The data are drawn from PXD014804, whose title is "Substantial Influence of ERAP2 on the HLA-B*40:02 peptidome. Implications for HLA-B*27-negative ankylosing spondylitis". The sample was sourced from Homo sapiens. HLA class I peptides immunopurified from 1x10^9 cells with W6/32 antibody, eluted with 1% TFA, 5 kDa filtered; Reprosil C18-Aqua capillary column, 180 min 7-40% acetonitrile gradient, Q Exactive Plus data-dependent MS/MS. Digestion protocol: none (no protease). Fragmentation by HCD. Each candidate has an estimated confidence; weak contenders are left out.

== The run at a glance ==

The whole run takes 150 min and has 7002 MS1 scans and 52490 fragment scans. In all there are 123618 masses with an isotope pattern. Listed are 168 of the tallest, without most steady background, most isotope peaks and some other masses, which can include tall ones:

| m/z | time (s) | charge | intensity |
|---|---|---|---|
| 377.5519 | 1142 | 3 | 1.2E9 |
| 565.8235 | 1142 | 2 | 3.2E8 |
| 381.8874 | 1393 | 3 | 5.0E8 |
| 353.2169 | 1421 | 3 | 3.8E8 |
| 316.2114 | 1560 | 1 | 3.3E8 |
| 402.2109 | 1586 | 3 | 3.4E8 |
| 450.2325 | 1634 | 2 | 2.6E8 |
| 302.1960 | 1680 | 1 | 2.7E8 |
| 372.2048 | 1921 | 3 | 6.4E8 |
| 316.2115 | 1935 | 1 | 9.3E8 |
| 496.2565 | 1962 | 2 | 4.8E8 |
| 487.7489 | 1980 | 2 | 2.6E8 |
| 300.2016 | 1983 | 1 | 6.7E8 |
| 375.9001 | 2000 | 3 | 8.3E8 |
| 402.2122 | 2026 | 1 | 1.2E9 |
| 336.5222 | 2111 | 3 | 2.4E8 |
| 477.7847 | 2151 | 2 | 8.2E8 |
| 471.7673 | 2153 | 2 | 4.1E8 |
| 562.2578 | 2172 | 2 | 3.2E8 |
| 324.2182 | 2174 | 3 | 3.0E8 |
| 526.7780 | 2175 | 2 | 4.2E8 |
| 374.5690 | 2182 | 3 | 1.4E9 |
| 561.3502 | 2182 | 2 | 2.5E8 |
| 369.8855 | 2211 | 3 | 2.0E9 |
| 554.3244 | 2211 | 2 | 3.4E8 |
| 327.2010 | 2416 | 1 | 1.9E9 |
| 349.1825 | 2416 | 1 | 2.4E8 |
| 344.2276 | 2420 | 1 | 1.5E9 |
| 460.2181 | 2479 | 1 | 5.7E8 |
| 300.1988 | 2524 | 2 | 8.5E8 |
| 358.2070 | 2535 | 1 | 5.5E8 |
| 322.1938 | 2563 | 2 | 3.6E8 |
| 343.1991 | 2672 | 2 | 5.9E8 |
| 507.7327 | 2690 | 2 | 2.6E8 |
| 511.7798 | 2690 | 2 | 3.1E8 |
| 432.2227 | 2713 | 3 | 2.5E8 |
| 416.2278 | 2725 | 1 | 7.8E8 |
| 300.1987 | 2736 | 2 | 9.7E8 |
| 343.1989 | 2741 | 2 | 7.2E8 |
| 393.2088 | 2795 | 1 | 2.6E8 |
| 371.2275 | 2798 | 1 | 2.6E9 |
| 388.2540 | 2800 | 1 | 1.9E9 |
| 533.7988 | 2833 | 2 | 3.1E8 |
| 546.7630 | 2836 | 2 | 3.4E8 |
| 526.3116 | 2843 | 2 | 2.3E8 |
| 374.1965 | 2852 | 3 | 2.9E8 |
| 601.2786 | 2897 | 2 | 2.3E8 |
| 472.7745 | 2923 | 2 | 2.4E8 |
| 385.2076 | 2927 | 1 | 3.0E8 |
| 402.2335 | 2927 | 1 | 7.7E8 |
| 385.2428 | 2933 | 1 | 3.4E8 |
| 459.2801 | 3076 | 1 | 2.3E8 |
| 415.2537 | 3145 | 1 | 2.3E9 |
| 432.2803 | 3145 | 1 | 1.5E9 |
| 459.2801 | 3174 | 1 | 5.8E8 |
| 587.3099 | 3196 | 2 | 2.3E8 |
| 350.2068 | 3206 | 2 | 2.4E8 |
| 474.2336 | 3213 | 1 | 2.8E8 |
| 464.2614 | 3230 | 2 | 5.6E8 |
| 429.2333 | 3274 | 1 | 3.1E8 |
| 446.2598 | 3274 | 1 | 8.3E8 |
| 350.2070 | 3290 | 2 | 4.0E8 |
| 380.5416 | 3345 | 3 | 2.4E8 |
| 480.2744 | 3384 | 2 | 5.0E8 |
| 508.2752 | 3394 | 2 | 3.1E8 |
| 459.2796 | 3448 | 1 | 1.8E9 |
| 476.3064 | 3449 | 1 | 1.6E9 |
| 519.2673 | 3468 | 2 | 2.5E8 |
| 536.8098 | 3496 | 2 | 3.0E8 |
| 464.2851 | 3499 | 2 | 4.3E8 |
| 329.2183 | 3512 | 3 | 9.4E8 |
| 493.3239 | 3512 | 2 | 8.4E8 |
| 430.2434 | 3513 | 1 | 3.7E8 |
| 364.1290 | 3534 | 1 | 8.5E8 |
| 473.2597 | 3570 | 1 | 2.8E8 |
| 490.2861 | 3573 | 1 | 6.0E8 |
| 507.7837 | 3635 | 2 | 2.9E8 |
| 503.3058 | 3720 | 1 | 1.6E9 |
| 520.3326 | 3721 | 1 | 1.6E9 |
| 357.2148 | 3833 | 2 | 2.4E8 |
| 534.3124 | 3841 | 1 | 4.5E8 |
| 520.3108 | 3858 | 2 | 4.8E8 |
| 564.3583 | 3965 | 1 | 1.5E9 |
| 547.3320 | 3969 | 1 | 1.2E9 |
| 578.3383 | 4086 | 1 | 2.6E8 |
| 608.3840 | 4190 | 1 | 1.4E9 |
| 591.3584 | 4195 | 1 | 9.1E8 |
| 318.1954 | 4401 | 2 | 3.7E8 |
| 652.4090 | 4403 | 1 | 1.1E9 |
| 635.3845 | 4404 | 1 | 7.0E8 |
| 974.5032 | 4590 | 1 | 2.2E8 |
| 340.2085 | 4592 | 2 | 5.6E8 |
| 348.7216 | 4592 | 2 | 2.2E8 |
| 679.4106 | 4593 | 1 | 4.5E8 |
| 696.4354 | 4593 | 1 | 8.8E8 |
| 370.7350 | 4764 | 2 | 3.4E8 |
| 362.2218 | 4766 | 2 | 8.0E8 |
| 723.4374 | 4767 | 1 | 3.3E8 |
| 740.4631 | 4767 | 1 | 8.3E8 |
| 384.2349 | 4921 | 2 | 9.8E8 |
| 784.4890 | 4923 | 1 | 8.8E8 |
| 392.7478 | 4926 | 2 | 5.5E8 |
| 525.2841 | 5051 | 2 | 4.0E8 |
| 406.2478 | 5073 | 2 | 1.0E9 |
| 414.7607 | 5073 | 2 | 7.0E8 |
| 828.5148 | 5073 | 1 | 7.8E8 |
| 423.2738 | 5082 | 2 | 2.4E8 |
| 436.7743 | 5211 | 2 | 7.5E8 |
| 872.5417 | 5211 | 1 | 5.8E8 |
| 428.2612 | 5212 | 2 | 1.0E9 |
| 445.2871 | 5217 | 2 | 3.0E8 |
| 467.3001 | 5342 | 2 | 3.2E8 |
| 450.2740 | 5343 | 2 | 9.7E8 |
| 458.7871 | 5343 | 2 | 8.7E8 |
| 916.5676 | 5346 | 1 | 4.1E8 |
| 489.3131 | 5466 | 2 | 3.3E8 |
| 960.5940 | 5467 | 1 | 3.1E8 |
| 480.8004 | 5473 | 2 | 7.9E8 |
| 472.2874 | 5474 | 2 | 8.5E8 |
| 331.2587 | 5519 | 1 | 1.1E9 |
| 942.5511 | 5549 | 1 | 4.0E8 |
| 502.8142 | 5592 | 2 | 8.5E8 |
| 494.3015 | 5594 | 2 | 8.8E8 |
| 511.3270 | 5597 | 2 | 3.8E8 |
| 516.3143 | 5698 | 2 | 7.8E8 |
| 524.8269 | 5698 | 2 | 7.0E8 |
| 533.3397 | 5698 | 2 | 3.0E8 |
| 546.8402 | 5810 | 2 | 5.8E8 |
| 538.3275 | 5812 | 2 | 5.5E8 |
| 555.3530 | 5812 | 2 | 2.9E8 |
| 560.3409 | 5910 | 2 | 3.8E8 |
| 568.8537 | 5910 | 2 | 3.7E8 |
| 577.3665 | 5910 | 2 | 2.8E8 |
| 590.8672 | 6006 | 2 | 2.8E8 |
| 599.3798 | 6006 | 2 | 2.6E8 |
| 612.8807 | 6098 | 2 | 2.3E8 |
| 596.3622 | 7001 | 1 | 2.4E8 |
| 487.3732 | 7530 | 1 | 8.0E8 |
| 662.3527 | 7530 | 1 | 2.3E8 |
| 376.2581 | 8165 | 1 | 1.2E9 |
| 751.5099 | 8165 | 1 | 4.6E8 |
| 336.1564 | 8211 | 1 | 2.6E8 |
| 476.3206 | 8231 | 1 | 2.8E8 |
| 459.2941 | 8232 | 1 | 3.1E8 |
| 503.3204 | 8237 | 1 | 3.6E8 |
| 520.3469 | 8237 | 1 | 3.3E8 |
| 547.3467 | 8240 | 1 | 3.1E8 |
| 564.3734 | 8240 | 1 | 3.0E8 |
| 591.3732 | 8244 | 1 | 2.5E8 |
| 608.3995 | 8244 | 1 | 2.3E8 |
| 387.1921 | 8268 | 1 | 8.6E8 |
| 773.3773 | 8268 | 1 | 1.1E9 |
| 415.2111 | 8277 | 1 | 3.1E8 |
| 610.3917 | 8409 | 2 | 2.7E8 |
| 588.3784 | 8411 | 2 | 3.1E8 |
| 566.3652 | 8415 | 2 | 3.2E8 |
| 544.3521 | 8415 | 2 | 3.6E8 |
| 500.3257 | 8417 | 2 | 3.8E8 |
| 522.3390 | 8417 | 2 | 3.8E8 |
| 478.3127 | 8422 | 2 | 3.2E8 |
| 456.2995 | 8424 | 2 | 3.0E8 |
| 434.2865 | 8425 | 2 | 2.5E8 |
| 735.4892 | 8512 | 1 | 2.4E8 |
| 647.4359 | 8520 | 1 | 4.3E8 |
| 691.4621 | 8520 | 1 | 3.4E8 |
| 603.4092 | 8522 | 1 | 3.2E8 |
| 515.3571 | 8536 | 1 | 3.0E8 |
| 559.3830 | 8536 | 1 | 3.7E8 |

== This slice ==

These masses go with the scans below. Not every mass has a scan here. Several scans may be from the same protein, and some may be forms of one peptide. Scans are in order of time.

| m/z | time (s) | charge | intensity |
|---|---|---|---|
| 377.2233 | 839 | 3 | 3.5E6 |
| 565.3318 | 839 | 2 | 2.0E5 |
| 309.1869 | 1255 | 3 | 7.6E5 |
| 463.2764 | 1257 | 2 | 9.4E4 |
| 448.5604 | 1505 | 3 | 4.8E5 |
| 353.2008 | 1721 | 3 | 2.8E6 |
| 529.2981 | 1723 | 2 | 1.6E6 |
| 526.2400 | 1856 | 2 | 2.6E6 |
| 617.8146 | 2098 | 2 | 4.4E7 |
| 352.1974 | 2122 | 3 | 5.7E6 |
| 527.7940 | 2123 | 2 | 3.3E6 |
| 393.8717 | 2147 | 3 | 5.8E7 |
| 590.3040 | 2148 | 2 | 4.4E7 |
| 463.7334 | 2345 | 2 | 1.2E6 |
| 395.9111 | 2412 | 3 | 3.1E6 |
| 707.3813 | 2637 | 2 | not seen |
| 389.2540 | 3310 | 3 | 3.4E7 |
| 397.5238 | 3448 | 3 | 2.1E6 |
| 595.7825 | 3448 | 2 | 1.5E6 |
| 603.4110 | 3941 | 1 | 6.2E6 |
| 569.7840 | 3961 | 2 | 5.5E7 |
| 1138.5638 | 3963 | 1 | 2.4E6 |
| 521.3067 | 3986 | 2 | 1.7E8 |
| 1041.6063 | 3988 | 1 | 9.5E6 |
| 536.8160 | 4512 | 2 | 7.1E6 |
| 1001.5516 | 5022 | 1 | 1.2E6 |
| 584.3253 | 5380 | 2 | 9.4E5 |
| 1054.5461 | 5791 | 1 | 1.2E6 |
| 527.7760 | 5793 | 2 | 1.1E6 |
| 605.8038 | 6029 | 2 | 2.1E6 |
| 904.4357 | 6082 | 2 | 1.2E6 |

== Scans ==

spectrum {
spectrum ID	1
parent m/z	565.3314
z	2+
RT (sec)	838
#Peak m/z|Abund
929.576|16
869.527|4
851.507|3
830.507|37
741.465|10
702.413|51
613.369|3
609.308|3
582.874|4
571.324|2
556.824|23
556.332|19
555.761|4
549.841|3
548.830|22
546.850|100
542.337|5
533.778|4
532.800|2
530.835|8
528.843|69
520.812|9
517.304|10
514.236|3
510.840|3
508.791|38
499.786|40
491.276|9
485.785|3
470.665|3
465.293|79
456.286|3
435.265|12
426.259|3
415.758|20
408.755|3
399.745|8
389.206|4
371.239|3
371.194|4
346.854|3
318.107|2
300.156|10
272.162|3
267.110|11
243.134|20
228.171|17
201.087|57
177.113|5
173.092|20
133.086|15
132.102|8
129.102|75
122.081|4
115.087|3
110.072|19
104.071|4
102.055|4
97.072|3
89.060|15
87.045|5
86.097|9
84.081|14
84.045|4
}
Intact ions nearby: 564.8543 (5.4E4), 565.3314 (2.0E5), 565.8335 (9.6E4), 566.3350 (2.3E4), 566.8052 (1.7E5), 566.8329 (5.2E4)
Candidate sequences:
1. AEVKGKKQEL [0.99]
Source protein: Kinetochore protein Spc25 (SPC25, Q9HBM1)
Annotated peaks: 84.045 immonium E-18, 84.081 immonium K-17, 86.097 immonium L/I, 102.055 immonium E, 132.102 y1, 173.092 a2, 201.087 b2, 228.171 int(VK), 243.134 y2-18, 272.162 a3, 300.156 b3, 371.194 y3-18, 371.239 b7^2+, 389.206 y3, 415.758 y7^2+, 426.259 b8-18^2+, 435.265 b8^2+, 456.286 y8-18^2+, 465.293 y8^2+, 491.276 b9-17^2+, 499.786 b9^2+, 517.304 y4, 520.812 y9-18^2+, 556.332 precursor-18^2+, 556.824 precursor-17^2+, 613.369 b6, 702.413 y6, 741.465 b7, 830.507 y7, 851.507 b8-18, 869.527 b8, 929.576 y8

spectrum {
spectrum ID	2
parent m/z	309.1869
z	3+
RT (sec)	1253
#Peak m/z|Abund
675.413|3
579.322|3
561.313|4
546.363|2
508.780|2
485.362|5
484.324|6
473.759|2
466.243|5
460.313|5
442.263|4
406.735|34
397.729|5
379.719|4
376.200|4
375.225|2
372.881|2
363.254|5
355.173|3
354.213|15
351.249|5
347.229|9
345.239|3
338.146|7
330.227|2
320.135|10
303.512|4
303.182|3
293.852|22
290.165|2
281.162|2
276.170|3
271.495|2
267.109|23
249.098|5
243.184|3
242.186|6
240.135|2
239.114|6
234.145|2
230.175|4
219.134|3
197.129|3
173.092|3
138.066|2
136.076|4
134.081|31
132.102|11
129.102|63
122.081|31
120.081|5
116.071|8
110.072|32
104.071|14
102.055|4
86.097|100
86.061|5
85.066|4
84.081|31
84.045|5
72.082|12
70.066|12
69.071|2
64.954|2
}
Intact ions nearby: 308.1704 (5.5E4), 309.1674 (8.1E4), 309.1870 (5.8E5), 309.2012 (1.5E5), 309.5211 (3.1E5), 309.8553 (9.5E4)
Candidate sequences:
1. HEAKIKSL [0.99]
Source protein: Kinesin-1 heavy chain (KIF5B, P33176) (or a close relative)
Annotated peaks: 84.045 immonium E-18, 84.081 immonium K-17, 86.097 immonium L/I, 102.055 immonium E, 110.072 immonium H, 132.102 y1, 219.134 y2, 239.114 a2, 242.186 int(KI), 249.098 b2-18, 267.109 b2, 281.162 b5-18^2+, 290.165 b5^2+, 303.182 precursor-18^3+, 303.512 precursor-17^3+, 320.135 b3-18, 330.227 y6^2+, 338.146 b3, 347.229 y3, 354.213 b6^2+, 397.729 b7^2+, 442.263 int(EAKI), 460.313 y4, 466.243 b4, 561.313 b5-18, 579.322 b5

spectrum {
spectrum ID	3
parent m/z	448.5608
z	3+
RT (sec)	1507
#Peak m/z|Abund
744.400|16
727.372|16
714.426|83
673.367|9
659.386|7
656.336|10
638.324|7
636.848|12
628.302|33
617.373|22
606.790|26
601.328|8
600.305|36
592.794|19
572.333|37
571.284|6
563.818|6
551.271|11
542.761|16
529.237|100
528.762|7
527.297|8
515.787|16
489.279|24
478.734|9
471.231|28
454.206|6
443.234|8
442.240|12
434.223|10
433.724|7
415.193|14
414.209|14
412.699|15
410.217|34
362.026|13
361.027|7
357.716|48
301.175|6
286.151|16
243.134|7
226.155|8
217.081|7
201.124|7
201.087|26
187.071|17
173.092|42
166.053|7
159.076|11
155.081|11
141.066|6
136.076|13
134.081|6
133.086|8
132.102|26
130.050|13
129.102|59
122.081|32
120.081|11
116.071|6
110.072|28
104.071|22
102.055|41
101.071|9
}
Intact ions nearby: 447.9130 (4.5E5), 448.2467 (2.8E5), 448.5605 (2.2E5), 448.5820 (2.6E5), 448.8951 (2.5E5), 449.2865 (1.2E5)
Candidate sequences:
1. REQGEAERQQL [0.99]
Source protein: Coiled-coil alpha-helical rod protein 1 (CCHCR1, Q8TD31)
Annotated peaks: 101.071 immonium Q, 102.055 immonium E, 132.102 y1, 243.134 y2-17, 286.151 b2, 414.209 b3, 443.234 a4, 454.206 b4-17, 471.231 b4, 478.734 b8^2+, 527.297 y4-17, 542.761 b9^2+, 606.790 b10^2+, 656.336 y5-17, 673.367 y5, 727.372 y6-17, 744.400 y6

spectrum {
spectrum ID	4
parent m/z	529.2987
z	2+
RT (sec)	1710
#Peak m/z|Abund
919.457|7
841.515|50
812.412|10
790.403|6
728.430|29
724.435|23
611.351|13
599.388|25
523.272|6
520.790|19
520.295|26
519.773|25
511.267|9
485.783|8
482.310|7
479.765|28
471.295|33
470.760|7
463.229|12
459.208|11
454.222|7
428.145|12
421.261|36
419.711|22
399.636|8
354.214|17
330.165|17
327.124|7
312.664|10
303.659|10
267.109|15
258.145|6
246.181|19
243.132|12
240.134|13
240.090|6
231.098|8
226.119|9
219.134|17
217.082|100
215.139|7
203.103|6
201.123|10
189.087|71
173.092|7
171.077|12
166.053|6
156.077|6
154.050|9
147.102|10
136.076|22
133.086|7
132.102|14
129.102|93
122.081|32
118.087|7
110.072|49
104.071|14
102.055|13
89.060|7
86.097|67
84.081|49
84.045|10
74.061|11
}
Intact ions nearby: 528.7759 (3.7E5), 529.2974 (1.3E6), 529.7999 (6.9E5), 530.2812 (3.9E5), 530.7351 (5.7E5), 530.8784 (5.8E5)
Candidate sequences:
1. SELEKPQKV [0.99]
Source protein: Histone-lysine N-methyltransferase 2A (KMT2A, Q03164)
Annotated peaks: 84.045 immonium E-18, 84.081 immonium K-17, 86.097 immonium L/I, 102.055 immonium E, 118.087 y1, 189.087 a2, 215.139 int(EL-28), 217.082 b2, 226.119 int(PQ), 240.134 int(EK-18), 243.132 int(EL), 246.181 y2, 258.145 int(EK), 330.165 b3, 354.214 int(KPQ), 421.261 y7^2+, 459.208 b4, 470.760 b8^2+, 471.295 y4, 482.310 int(KPQK), 485.783 y8^2+, 520.295 precursor-18^2+, 520.790 precursor-17^2+, 599.388 y5, 728.430 y6, 812.412 b7, 841.515 y7

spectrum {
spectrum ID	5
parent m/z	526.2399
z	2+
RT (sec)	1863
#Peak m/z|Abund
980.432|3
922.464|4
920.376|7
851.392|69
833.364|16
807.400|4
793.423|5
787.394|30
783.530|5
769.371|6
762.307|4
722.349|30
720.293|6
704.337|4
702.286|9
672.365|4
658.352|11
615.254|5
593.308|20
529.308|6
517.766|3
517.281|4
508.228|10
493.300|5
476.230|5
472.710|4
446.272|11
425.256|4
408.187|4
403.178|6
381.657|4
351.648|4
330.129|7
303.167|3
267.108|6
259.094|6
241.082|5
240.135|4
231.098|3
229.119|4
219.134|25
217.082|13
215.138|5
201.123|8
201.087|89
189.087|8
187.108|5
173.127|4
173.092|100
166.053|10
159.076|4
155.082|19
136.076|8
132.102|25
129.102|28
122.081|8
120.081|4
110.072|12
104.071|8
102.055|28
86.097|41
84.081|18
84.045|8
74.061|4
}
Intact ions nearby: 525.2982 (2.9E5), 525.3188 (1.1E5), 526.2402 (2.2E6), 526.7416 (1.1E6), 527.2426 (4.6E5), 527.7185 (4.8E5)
Candidate sequences:
1. AEEEM(ox)RASL [0.99]
Source protein: GTP-binding protein 2 (GTPBP2, Q9BX10)
Annotated peaks: 84.045 immonium E-18, 86.097 immonium L/I, 102.055 immonium E, 132.102 y1, 159.076 int(AS), 173.092 a2, 201.087 b2, 201.123 y2-18, 219.134 y2, 231.098 int(EE-28), 241.082 int(EE-18), 259.094 int(EE), 330.129 b3, 381.657 b6^2+, 446.272 y4, 529.308 y5-64, 593.308 y5, 658.352 y6-64, 704.337 y6-18, 722.349 y6, 762.307 b6, 787.394 y7-64, 851.392 y7, 920.376 b8, 980.432 y8

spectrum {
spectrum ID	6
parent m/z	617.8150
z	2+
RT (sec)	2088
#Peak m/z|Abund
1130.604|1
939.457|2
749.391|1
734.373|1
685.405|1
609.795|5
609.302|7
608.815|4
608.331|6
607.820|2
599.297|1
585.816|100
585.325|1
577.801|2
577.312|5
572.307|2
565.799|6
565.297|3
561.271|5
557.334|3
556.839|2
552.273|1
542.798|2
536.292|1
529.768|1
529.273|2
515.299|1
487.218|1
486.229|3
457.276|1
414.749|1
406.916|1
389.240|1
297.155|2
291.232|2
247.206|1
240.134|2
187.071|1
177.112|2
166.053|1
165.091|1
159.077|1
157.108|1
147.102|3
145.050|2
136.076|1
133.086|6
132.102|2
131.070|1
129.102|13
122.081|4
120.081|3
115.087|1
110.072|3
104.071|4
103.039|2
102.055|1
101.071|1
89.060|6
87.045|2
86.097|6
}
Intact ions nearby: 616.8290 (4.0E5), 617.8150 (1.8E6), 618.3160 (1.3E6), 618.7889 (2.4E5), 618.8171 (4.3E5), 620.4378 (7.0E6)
Candidate sequences:
1. REAEM(ox)RNSIL [0.60]
Source protein: Programmed cell death protein 5 (PDCD5, O14737), if the peptide is right
Annotated peaks: 86.097 immonium L/I, 102.055 immonium E, 132.102 y1, 486.229 b4, 487.218 b8-17^2+, 552.273 b9^2+, 585.325 y5-17, 585.816 precursor-64^2+, 608.815 precursor-18^2+, 609.302 precursor-17^2+, 749.391 y6

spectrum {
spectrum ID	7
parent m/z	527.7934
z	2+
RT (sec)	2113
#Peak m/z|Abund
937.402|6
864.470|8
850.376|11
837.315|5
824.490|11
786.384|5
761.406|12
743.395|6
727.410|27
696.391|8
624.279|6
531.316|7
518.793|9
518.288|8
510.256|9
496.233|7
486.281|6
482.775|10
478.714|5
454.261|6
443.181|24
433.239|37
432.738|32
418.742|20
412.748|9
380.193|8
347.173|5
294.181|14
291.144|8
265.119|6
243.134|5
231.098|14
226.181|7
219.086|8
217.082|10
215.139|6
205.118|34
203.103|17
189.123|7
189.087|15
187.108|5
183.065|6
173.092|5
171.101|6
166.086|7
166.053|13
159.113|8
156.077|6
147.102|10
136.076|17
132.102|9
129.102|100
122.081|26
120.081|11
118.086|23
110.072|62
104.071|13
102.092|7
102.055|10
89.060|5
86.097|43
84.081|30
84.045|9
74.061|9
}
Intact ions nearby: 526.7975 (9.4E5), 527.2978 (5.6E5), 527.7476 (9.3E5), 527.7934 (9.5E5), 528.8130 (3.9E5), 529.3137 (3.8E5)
Candidate sequences:
1. TEKTTTVKF [0.90]
Source protein: Programmed cell death protein 5 (PDCD5, O14737)
Annotated peaks: 74.061 a1, 84.045 immonium E-18, 84.081 immonium K-17, 102.055 immonium E, 120.081 immonium F, 166.086 y1, 203.103 a2, 231.098 b2, 294.181 y2, 412.748 y7^2+, 518.793 precursor-18^2+, 696.391 y6, 743.395 b7-18, 761.406 b7, 824.490 y7

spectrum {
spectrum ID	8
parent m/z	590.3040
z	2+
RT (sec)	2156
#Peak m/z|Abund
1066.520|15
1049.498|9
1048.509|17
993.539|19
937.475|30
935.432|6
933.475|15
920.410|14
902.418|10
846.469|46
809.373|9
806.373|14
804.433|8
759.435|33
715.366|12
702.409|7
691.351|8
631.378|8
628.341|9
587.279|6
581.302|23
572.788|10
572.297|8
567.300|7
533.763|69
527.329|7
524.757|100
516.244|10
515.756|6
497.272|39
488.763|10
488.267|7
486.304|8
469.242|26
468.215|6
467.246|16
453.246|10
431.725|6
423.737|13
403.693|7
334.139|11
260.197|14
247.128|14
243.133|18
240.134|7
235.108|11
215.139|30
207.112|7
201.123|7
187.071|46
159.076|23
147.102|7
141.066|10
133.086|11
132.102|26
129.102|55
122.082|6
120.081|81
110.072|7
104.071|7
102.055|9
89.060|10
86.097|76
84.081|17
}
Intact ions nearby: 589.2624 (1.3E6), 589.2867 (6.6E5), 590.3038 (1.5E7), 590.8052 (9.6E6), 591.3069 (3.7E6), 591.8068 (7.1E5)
Candidate sequences:
1. GEFSGANKEKL [0.99]
Source protein: Thioredoxin (TXN, P10599)
Annotated peaks: 84.081 immonium K-17, 86.097 immonium L/I, 102.055 immonium E, 120.081 immonium F, 132.102 y1, 159.076 a2, 187.071 b2, 207.112 int(FS-28), 235.108 int(FS), 260.197 y2, 334.139 b3, 423.737 y8^2+, 488.267 y9-18^2+, 488.763 y9-17^2+, 497.272 y9^2+, 515.756 b10-18^2+, 516.244 b10-17^2+, 524.757 b10^2+, 581.302 precursor-18^2+, 631.378 y5, 702.409 y6, 759.435 y7, 846.469 y8, 920.410 b9, 993.539 y9, 1048.509 b10
Another precursor seems to contribute: LEKRYNEDL (2+), giving 243.133 b2, 247.128 y2, 527.329 b4, 804.433 b6, 933.475 b7, 937.475 y7, 1066.520 y8

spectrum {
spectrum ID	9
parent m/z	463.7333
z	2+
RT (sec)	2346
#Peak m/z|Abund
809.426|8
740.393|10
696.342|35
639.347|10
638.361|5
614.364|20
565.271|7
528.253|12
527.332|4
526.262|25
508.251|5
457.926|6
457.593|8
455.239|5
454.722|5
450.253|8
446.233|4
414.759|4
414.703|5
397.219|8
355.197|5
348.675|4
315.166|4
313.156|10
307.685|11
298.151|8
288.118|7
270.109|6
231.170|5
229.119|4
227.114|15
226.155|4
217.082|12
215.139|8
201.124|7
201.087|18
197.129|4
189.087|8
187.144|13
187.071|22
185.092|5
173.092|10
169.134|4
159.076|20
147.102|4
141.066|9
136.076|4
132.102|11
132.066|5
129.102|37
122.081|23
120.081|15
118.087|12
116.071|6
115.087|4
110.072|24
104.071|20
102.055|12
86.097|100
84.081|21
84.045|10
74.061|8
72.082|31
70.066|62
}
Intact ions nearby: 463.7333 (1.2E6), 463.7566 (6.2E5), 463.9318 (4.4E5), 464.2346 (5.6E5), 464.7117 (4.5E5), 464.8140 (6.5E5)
Candidate sequences:
1. GETIEVAHA [0.99]
Source protein: 3-oxoacyl-[acyl-carrier-protein] reductase (CBR4, Q8N4T8)
Annotated peaks: 72.082 immonium V, 74.061 immonium T, 84.045 immonium E-18, 86.097 immonium L/I, 102.055 immonium E, 110.072 immonium H, 159.076 a2, 187.071 b2, 227.114 y2, 270.109 b3-18, 288.118 b3, 298.151 y3, 397.219 y4, 454.722 precursor-18^2+, 508.251 y5-18, 526.262 y5, 639.347 y6, 740.393 y7

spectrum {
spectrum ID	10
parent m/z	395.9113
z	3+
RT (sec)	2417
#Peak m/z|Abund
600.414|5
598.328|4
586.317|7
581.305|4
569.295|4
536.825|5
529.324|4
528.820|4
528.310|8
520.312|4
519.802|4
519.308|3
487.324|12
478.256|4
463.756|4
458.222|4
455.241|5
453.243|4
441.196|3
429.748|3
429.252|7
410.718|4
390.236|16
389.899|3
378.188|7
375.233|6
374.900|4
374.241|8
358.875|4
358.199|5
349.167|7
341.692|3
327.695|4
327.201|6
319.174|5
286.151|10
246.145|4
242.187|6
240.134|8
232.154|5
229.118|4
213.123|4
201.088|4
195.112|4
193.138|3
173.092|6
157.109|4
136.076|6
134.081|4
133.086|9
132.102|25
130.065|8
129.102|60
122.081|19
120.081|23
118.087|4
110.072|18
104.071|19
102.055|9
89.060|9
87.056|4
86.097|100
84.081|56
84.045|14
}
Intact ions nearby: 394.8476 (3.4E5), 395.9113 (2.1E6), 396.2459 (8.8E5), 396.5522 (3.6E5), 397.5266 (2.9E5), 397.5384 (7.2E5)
Candidate sequences:
1. KEAEKIIKNL [0.95]
Source protein: Tumor necrosis factor alpha-induced protein 8 (TNFAIP8, O95379)
Annotated peaks: 84.045 immonium E-18, 84.081 immonium K-17, 86.097 immonium L/I, 87.056 immonium N, 102.055 immonium E, 132.102 y1, 229.118 y2-17, 240.134 b2-18, 246.145 y2, 341.692 b6-17^2+, 374.241 y3, 390.236 precursor-17^3+, 441.196 b4-17, 458.222 b4, 487.324 y4, 519.308 b9-17^2+, 520.312 y9-18^2+, 529.324 y9^2+, 569.295 b5-17, 586.317 b5, 600.414 y5

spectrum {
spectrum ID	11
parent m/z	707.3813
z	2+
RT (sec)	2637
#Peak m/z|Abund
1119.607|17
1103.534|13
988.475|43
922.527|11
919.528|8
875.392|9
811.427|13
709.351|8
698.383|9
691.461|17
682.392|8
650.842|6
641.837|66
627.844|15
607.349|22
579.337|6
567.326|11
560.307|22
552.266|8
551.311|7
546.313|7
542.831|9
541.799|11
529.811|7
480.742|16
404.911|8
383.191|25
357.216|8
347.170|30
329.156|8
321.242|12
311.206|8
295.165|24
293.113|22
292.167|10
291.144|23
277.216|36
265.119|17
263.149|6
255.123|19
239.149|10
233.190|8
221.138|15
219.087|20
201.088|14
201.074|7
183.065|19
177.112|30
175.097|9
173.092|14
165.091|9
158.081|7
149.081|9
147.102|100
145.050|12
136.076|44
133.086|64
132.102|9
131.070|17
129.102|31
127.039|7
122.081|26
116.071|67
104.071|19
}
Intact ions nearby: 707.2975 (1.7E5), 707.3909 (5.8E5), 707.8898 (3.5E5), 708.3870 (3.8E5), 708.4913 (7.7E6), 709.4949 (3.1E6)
Candidate sequences:
1. AEYKKKEELYL [0.90]
Source protein: Structural maintenance of chromosomes protein 4 (SMC4, Q9NTJ3)
Annotated peaks: 132.102 y1, 136.076 immonium Y, 173.092 a2, 201.088 b2, 295.165 y2, 560.307 b9^2+, 607.349 y9^2+, 641.837 b10^2+, 698.383 precursor-18^2+, 922.527 y7, 1119.607 b9

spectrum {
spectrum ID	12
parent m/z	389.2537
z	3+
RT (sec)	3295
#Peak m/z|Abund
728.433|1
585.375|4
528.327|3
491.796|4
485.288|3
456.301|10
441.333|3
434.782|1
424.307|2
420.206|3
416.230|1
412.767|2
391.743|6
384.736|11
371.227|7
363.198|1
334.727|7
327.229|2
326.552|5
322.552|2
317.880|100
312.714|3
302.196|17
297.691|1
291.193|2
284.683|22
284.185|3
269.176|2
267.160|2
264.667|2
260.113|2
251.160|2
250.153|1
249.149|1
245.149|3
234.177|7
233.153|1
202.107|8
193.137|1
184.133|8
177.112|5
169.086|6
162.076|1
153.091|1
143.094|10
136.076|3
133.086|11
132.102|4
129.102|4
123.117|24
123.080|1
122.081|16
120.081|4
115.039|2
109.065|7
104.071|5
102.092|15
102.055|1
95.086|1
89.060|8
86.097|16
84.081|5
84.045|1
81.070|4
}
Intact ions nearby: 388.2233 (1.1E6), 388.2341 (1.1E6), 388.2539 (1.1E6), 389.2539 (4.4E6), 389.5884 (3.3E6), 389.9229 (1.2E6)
Candidate sequences: no confident match

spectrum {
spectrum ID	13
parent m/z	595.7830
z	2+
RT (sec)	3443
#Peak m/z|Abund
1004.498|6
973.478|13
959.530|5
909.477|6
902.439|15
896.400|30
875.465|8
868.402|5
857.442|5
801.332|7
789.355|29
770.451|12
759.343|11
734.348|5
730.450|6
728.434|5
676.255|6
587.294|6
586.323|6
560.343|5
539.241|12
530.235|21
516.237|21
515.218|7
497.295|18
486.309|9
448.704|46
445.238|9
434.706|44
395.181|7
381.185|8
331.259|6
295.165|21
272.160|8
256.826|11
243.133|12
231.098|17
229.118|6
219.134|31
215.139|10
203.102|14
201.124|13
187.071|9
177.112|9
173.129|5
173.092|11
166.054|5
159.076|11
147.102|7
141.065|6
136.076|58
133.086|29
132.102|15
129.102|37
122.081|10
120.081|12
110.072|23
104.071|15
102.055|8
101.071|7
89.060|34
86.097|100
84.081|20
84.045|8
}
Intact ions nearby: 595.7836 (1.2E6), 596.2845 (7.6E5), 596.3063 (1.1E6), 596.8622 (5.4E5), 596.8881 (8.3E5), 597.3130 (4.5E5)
Candidate sequences:
1. GEDGRPFHYL [0.90]
Source protein: Small ribosomal subunit protein uS9m (MRPS9, P82933)
Annotated peaks: 84.045 immonium E-18, 86.097 immonium L/I, 102.055 immonium E, 110.072 immonium H, 120.081 immonium F, 132.102 y1, 136.076 immonium Y, 159.076 a2, 187.071 b2, 295.165 y2, 445.238 y7^2+, 448.704 b8^2+, 515.218 b5, 530.235 b9^2+, 759.343 b7, 868.402 a8, 896.400 b8, 1004.498 y8

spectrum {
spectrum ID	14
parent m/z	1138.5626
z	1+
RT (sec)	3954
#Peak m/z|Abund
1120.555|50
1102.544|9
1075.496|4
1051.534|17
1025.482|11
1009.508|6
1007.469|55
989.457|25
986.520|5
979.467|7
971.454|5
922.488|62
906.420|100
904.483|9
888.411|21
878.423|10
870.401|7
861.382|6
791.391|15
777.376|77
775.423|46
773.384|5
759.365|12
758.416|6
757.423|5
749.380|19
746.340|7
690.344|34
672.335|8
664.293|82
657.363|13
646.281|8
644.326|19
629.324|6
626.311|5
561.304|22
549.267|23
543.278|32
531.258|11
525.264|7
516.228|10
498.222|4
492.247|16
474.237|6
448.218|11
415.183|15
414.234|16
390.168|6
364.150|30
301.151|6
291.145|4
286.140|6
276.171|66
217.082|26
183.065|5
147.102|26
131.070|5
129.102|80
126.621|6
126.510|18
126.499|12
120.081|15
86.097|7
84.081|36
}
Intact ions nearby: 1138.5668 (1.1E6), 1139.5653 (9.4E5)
Candidate sequences:
1. SEFKGDLETL [0.99]
Source protein: Cold shock domain-containing protein E1 (CSDE1, O75534)
Annotated peaks: 84.081 immonium K-17, 86.097 immonium L/I, 120.081 immonium F, 217.082 b2, 276.171 int(FK), 286.140 int(GDL), 301.151 int(KGD), 364.150 b3, 414.234 int(KGDL), 415.183 int(GDLE), 448.218 int(FKGD), 492.247 b4, 531.258 b5-18, 549.267 b5, 646.281 b6-18, 664.293 b6, 749.380 a7, 759.365 b7-18, 775.423 y7, 777.376 b7, 878.423 a8, 888.411 b8-18, 904.483 y8-18, 906.420 b8, 922.488 y8, 979.467 a9, 989.457 b9-18, 1007.469 b9, 1051.534 y9, 1120.555 precursor-18

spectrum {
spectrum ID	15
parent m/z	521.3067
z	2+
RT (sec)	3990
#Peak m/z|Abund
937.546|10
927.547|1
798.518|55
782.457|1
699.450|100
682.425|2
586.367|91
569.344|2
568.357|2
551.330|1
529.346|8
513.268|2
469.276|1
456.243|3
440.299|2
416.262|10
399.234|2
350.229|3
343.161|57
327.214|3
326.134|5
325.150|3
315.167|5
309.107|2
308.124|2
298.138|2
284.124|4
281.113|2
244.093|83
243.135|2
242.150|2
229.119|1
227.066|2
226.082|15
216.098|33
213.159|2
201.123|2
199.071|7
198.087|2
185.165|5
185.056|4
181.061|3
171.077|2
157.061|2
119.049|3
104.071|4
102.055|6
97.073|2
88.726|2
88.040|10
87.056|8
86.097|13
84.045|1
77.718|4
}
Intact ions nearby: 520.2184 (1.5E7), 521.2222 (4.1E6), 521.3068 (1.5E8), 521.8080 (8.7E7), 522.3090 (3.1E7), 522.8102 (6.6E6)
Candidate sequences:
1. NEVIGIRQL [0.99]
Source protein: Serine/threonine-protein phosphatase 2A 65 kDa regulatory subunit A beta isoform (PPP2R1B, P30154) (or a close relative)
Annotated peaks: 84.045 immonium E-18, 86.097 immonium L/I, 87.056 a1, 102.055 immonium E, 185.165 int(VI-28), 201.123 int(EV-28), 213.159 int(VI), 216.098 a2, 226.082 b2-18, 227.066 b2-17, 229.119 int(EV), 242.150 y2-18, 243.135 y2-17, 244.093 b2, 315.167 a3, 325.150 b3-18, 326.134 b3-17, 327.214 int(GIR), 343.161 b3, 350.229 y6^2+, 399.234 y3-17, 416.262 y3, 440.299 int(IGIR), 456.243 b4, 513.268 b5, 529.346 y4, 569.344 y5-17, 586.367 y5, 682.425 y6-17, 699.450 y6, 782.457 b7, 798.518 y7

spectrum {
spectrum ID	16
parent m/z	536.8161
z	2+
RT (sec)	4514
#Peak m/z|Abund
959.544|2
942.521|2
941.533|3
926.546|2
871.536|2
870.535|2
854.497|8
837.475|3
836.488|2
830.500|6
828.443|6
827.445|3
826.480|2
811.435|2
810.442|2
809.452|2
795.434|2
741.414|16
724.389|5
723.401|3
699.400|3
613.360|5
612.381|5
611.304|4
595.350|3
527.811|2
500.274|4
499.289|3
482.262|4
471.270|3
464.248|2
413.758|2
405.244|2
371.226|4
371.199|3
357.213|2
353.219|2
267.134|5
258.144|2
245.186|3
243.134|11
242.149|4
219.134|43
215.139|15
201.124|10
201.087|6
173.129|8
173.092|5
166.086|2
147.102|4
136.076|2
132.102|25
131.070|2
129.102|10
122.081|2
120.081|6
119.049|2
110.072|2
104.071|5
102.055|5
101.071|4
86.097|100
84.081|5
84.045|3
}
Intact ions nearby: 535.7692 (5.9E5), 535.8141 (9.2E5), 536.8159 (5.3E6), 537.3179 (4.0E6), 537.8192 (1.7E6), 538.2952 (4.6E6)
Candidate sequences:
1. LEKELQISL [0.99]
Source protein: Histone-lysine N-methyltransferase 2A (KMT2A, Q03164)
Annotated peaks: 84.045 immonium E-18, 84.081 immonium K-17, 86.097 immonium L/I, 101.071 immonium Q, 102.055 immonium E, 132.102 y1, 201.124 y2-18, 215.139 a2, 219.134 y2, 242.149 int(LQ), 243.134 b2, 258.144 int(EK), 353.219 b3-18, 371.226 b3, 471.270 b8^2+, 482.262 b4-18, 499.289 int(KELQ), 500.274 b4, 527.811 precursor-18^2+, 595.350 b5-18, 613.360 b5, 723.401 b6-18, 724.389 b6-17, 741.414 b6, 830.500 y7, 836.488 b7-18, 837.475 b7-17, 854.497 b7, 941.533 b8, 942.521 y8-17, 959.544 y8

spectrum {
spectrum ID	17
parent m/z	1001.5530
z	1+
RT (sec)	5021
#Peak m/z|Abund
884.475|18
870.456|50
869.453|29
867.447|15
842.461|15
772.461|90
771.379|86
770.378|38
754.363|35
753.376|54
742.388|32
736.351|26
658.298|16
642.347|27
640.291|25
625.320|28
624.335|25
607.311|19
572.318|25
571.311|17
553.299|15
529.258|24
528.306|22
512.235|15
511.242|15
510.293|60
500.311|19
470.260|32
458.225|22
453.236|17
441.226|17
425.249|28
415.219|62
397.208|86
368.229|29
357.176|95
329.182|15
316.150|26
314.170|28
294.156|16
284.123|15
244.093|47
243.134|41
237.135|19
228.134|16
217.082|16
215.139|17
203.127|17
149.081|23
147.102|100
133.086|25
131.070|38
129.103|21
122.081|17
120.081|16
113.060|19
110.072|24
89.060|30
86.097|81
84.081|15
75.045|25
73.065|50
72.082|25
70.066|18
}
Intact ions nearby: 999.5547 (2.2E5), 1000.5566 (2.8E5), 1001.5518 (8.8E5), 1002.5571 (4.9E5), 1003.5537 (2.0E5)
Candidate sequences:
1. LEATINELV [0.95]
Source protein: Thioredoxin (TXN, P10599)
Annotated peaks: 72.082 immonium V, 86.097 immonium L/I, 215.139 a2, 243.134 b2, 314.170 b3, 329.182 int(TIN), 357.176 int(INE), 397.208 b4-18, 415.219 b4, 458.225 int(TINE), 470.260 int(INEL), 500.311 a5, 510.293 b5-18, 528.306 b5, 624.335 b6-18, 625.320 b6-17, 642.347 b6, 753.376 b7-18, 754.363 b7-17, 771.379 b7, 867.447 b8-17, 870.456 y8-18, 884.475 b8
Another precursor seems to contribute: SEVIFGHVL (1+), giving 217.082 b2, 316.150 b3, 368.229 y3, 425.249 y4, 572.318 y5, 770.378 b7, 869.453 b8

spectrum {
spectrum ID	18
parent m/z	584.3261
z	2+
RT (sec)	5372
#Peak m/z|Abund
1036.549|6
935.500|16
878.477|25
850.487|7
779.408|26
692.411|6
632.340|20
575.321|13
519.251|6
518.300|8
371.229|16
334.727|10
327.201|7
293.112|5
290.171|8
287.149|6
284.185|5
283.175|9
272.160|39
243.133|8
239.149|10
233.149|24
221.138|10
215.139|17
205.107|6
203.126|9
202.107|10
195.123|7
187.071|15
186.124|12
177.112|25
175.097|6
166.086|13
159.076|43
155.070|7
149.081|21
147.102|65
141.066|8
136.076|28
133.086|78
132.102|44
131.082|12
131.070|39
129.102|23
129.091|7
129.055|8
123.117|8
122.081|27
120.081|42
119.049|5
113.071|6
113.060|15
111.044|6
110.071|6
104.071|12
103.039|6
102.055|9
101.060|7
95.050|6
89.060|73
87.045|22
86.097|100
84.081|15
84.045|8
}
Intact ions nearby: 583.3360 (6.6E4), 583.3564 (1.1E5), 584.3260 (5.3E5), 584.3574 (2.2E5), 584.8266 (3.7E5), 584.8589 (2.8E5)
Candidate sequences:
1. GEGKFIFVGTL [0.99]
Source protein: OTU domain-containing protein 7B (OTUD7B, Q6GQQ9)
Annotated peaks: 84.045 immonium E-18, 84.081 immonium K-17, 86.097 immonium L/I, 102.055 immonium E, 120.081 immonium F, 132.102 y1, 159.076 a2, 186.124 int(GK), 187.071 b2, 215.139 y2-18, 233.149 y2, 272.160 y3-18, 290.171 y3, 371.229 y4-18, 518.300 y5-18, 519.251 b5, 575.321 precursor-18^2+, 632.340 b6, 779.408 b7, 850.487 a8, 878.477 b8, 935.500 b9, 1036.549 b10

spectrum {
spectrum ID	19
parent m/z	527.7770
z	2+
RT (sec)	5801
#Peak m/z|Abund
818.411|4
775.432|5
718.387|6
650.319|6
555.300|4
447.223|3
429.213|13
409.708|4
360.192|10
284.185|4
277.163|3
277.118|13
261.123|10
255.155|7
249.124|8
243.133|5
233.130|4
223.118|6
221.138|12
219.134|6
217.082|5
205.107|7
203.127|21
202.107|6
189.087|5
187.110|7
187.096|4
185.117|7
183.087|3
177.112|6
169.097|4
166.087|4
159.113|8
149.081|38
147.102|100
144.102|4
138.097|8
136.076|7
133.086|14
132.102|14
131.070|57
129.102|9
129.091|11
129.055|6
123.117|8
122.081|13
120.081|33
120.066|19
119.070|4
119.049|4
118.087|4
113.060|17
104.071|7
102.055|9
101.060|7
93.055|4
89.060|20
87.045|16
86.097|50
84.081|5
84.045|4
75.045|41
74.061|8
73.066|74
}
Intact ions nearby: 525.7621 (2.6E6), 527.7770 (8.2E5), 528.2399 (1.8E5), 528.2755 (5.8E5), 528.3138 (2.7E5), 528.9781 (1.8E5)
Candidate sequences:
1. FELPYVSVT [0.95]
Source protein: Sorting nexin-17 (SNX17, Q15036)
Annotated peaks: 74.061 immonium T, 84.045 immonium E-18, 86.097 immonium L/I, 102.055 y1-18, 120.066 y1, 120.081 immonium F, 136.076 immonium Y, 219.134 y2, 249.124 a2, 277.118 b2, 650.319 b5, 818.411 b7-18

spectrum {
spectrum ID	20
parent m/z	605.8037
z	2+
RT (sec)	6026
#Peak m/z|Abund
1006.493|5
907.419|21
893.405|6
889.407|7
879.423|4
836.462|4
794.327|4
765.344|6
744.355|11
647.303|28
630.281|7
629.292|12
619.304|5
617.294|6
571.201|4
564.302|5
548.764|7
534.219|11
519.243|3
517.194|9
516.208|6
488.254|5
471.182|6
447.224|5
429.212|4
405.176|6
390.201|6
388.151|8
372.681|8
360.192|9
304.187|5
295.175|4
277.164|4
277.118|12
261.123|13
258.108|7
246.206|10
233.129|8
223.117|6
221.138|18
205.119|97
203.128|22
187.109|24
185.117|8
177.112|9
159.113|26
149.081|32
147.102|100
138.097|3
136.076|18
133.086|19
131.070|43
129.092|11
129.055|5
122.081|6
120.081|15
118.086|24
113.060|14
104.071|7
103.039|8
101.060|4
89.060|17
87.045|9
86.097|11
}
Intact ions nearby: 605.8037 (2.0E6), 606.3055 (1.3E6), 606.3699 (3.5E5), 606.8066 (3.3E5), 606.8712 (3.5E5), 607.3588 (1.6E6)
Candidate sequences:
1. QEFELPYVSV [0.99]
Source protein: Sorting nexin-17 (SNX17, Q15036)
Annotated peaks: 86.097 immonium L/I, 118.086 y1, 120.081 immonium F, 136.076 immonium Y, 187.109 y2-18, 205.119 y2, 233.129 int(PY-28), 258.108 b2, 261.123 int(PY), 277.118 int(EF), 304.187 y3, 360.192 int(PYV), 388.151 b3-17, 390.201 int(FEL), 405.176 b3, 447.224 int(PYVS), 516.208 b4-18, 517.194 b4-17, 519.243 int(EFEL), 534.219 b4, 564.302 y5, 619.304 a5, 629.292 b5-18, 630.281 b5-17, 647.303 b5, 744.355 b6, 879.423 a7, 889.407 b7-18, 907.419 b7, 1006.493 b8

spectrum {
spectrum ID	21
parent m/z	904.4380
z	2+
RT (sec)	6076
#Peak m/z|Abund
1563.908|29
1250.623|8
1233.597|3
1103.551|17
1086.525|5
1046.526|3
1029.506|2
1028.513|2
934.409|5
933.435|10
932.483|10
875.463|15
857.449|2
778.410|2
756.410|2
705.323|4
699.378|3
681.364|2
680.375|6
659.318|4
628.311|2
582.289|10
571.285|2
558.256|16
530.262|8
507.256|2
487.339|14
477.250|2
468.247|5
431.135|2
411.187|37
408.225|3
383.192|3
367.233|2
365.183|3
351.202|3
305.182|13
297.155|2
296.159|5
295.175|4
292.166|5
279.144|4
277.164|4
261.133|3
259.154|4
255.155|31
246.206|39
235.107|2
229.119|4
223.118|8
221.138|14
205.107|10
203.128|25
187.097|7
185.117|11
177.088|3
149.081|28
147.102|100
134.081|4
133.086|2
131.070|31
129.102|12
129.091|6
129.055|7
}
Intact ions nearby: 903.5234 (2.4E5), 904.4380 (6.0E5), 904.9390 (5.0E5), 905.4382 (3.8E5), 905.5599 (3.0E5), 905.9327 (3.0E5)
Candidate sequences: unknown

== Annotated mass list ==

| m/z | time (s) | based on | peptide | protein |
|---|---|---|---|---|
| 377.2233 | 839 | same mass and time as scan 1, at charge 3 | AEVKGKKQEL | SPC25 |
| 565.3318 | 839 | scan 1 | AEVKGKKQEL | SPC25 |
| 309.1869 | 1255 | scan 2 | HEAKIKSL | KIF5B (or a close relative) |
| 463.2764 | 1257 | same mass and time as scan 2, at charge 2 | HEAKIKSL | KIF5B (or a close relative) |
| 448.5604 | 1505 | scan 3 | REQGEAERQQL | CCHCR1 |
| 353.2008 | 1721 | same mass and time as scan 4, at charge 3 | SELEKPQKV | KMT2A |
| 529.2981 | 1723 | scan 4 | SELEKPQKV | KMT2A |
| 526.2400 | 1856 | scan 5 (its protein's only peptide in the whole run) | AEEEM(ox)RASL | GTPBP2 (rests on one peptide) |
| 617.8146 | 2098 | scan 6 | REAEM(ox)RNSIL (uncertain) | PDCD5, if the peptide is right |
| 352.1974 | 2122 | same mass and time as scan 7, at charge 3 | TEKTTTVKF | PDCD5 |
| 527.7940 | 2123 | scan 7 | TEKTTTVKF | PDCD5 |
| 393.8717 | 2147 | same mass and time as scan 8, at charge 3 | GEFSGANKEKL | TXN |
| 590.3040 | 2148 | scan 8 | GEFSGANKEKL | TXN |
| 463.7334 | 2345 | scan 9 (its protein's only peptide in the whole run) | GETIEVAHA | CBR4 (rests on one peptide) |
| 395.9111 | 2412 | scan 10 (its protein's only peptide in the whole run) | KEAEKIIKNL | TNFAIP8 (rests on one peptide) |
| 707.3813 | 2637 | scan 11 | AEYKKKEELYL | SMC4 |
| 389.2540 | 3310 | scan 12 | unknown | - |
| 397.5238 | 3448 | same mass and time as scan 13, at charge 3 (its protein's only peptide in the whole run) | GEDGRPFHYL | MRPS9 (rests on one peptide) |
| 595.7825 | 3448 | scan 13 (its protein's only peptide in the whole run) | GEDGRPFHYL | MRPS9 (rests on one peptide) |
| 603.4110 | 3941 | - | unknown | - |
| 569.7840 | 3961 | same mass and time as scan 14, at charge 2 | SEFKGDLETL | CSDE1 |
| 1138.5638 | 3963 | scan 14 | SEFKGDLETL | CSDE1 |
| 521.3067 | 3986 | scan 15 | NEVIGIRQL | PPP2R1B (or a close relative) |
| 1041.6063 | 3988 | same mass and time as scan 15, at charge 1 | NEVIGIRQL | PPP2R1B (or a close relative) |
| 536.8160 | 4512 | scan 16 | LEKELQISL | KMT2A |
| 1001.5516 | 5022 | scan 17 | LEATINELV | TXN |
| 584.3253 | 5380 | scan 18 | GEGKFIFVGTL | OTUD7B |
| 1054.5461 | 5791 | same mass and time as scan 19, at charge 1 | FELPYVSVT | SNX17 |
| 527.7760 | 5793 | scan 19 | FELPYVSVT | SNX17 |
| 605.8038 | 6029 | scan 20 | QEFELPYVSV | SNX17 |
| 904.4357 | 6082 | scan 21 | unknown | - |

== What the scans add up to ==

- Scans 4 and 16: 2 peptides of Histone-lysine N-methyltransferase 2A (KMT2A, Q03164). These scans cover residues 322-330 and 1636-1644 of its 3969 residues.
- Scans 8 and 17: 2 peptides of Thioredoxin (TXN, P10599). These scans cover residues 87-105 of its 105 residues.
- Scans 19 and 20: 2 peptides of Sorting nexin-17 (SNX17, Q15036). These scans cover residues 180-190 of its 470 residues.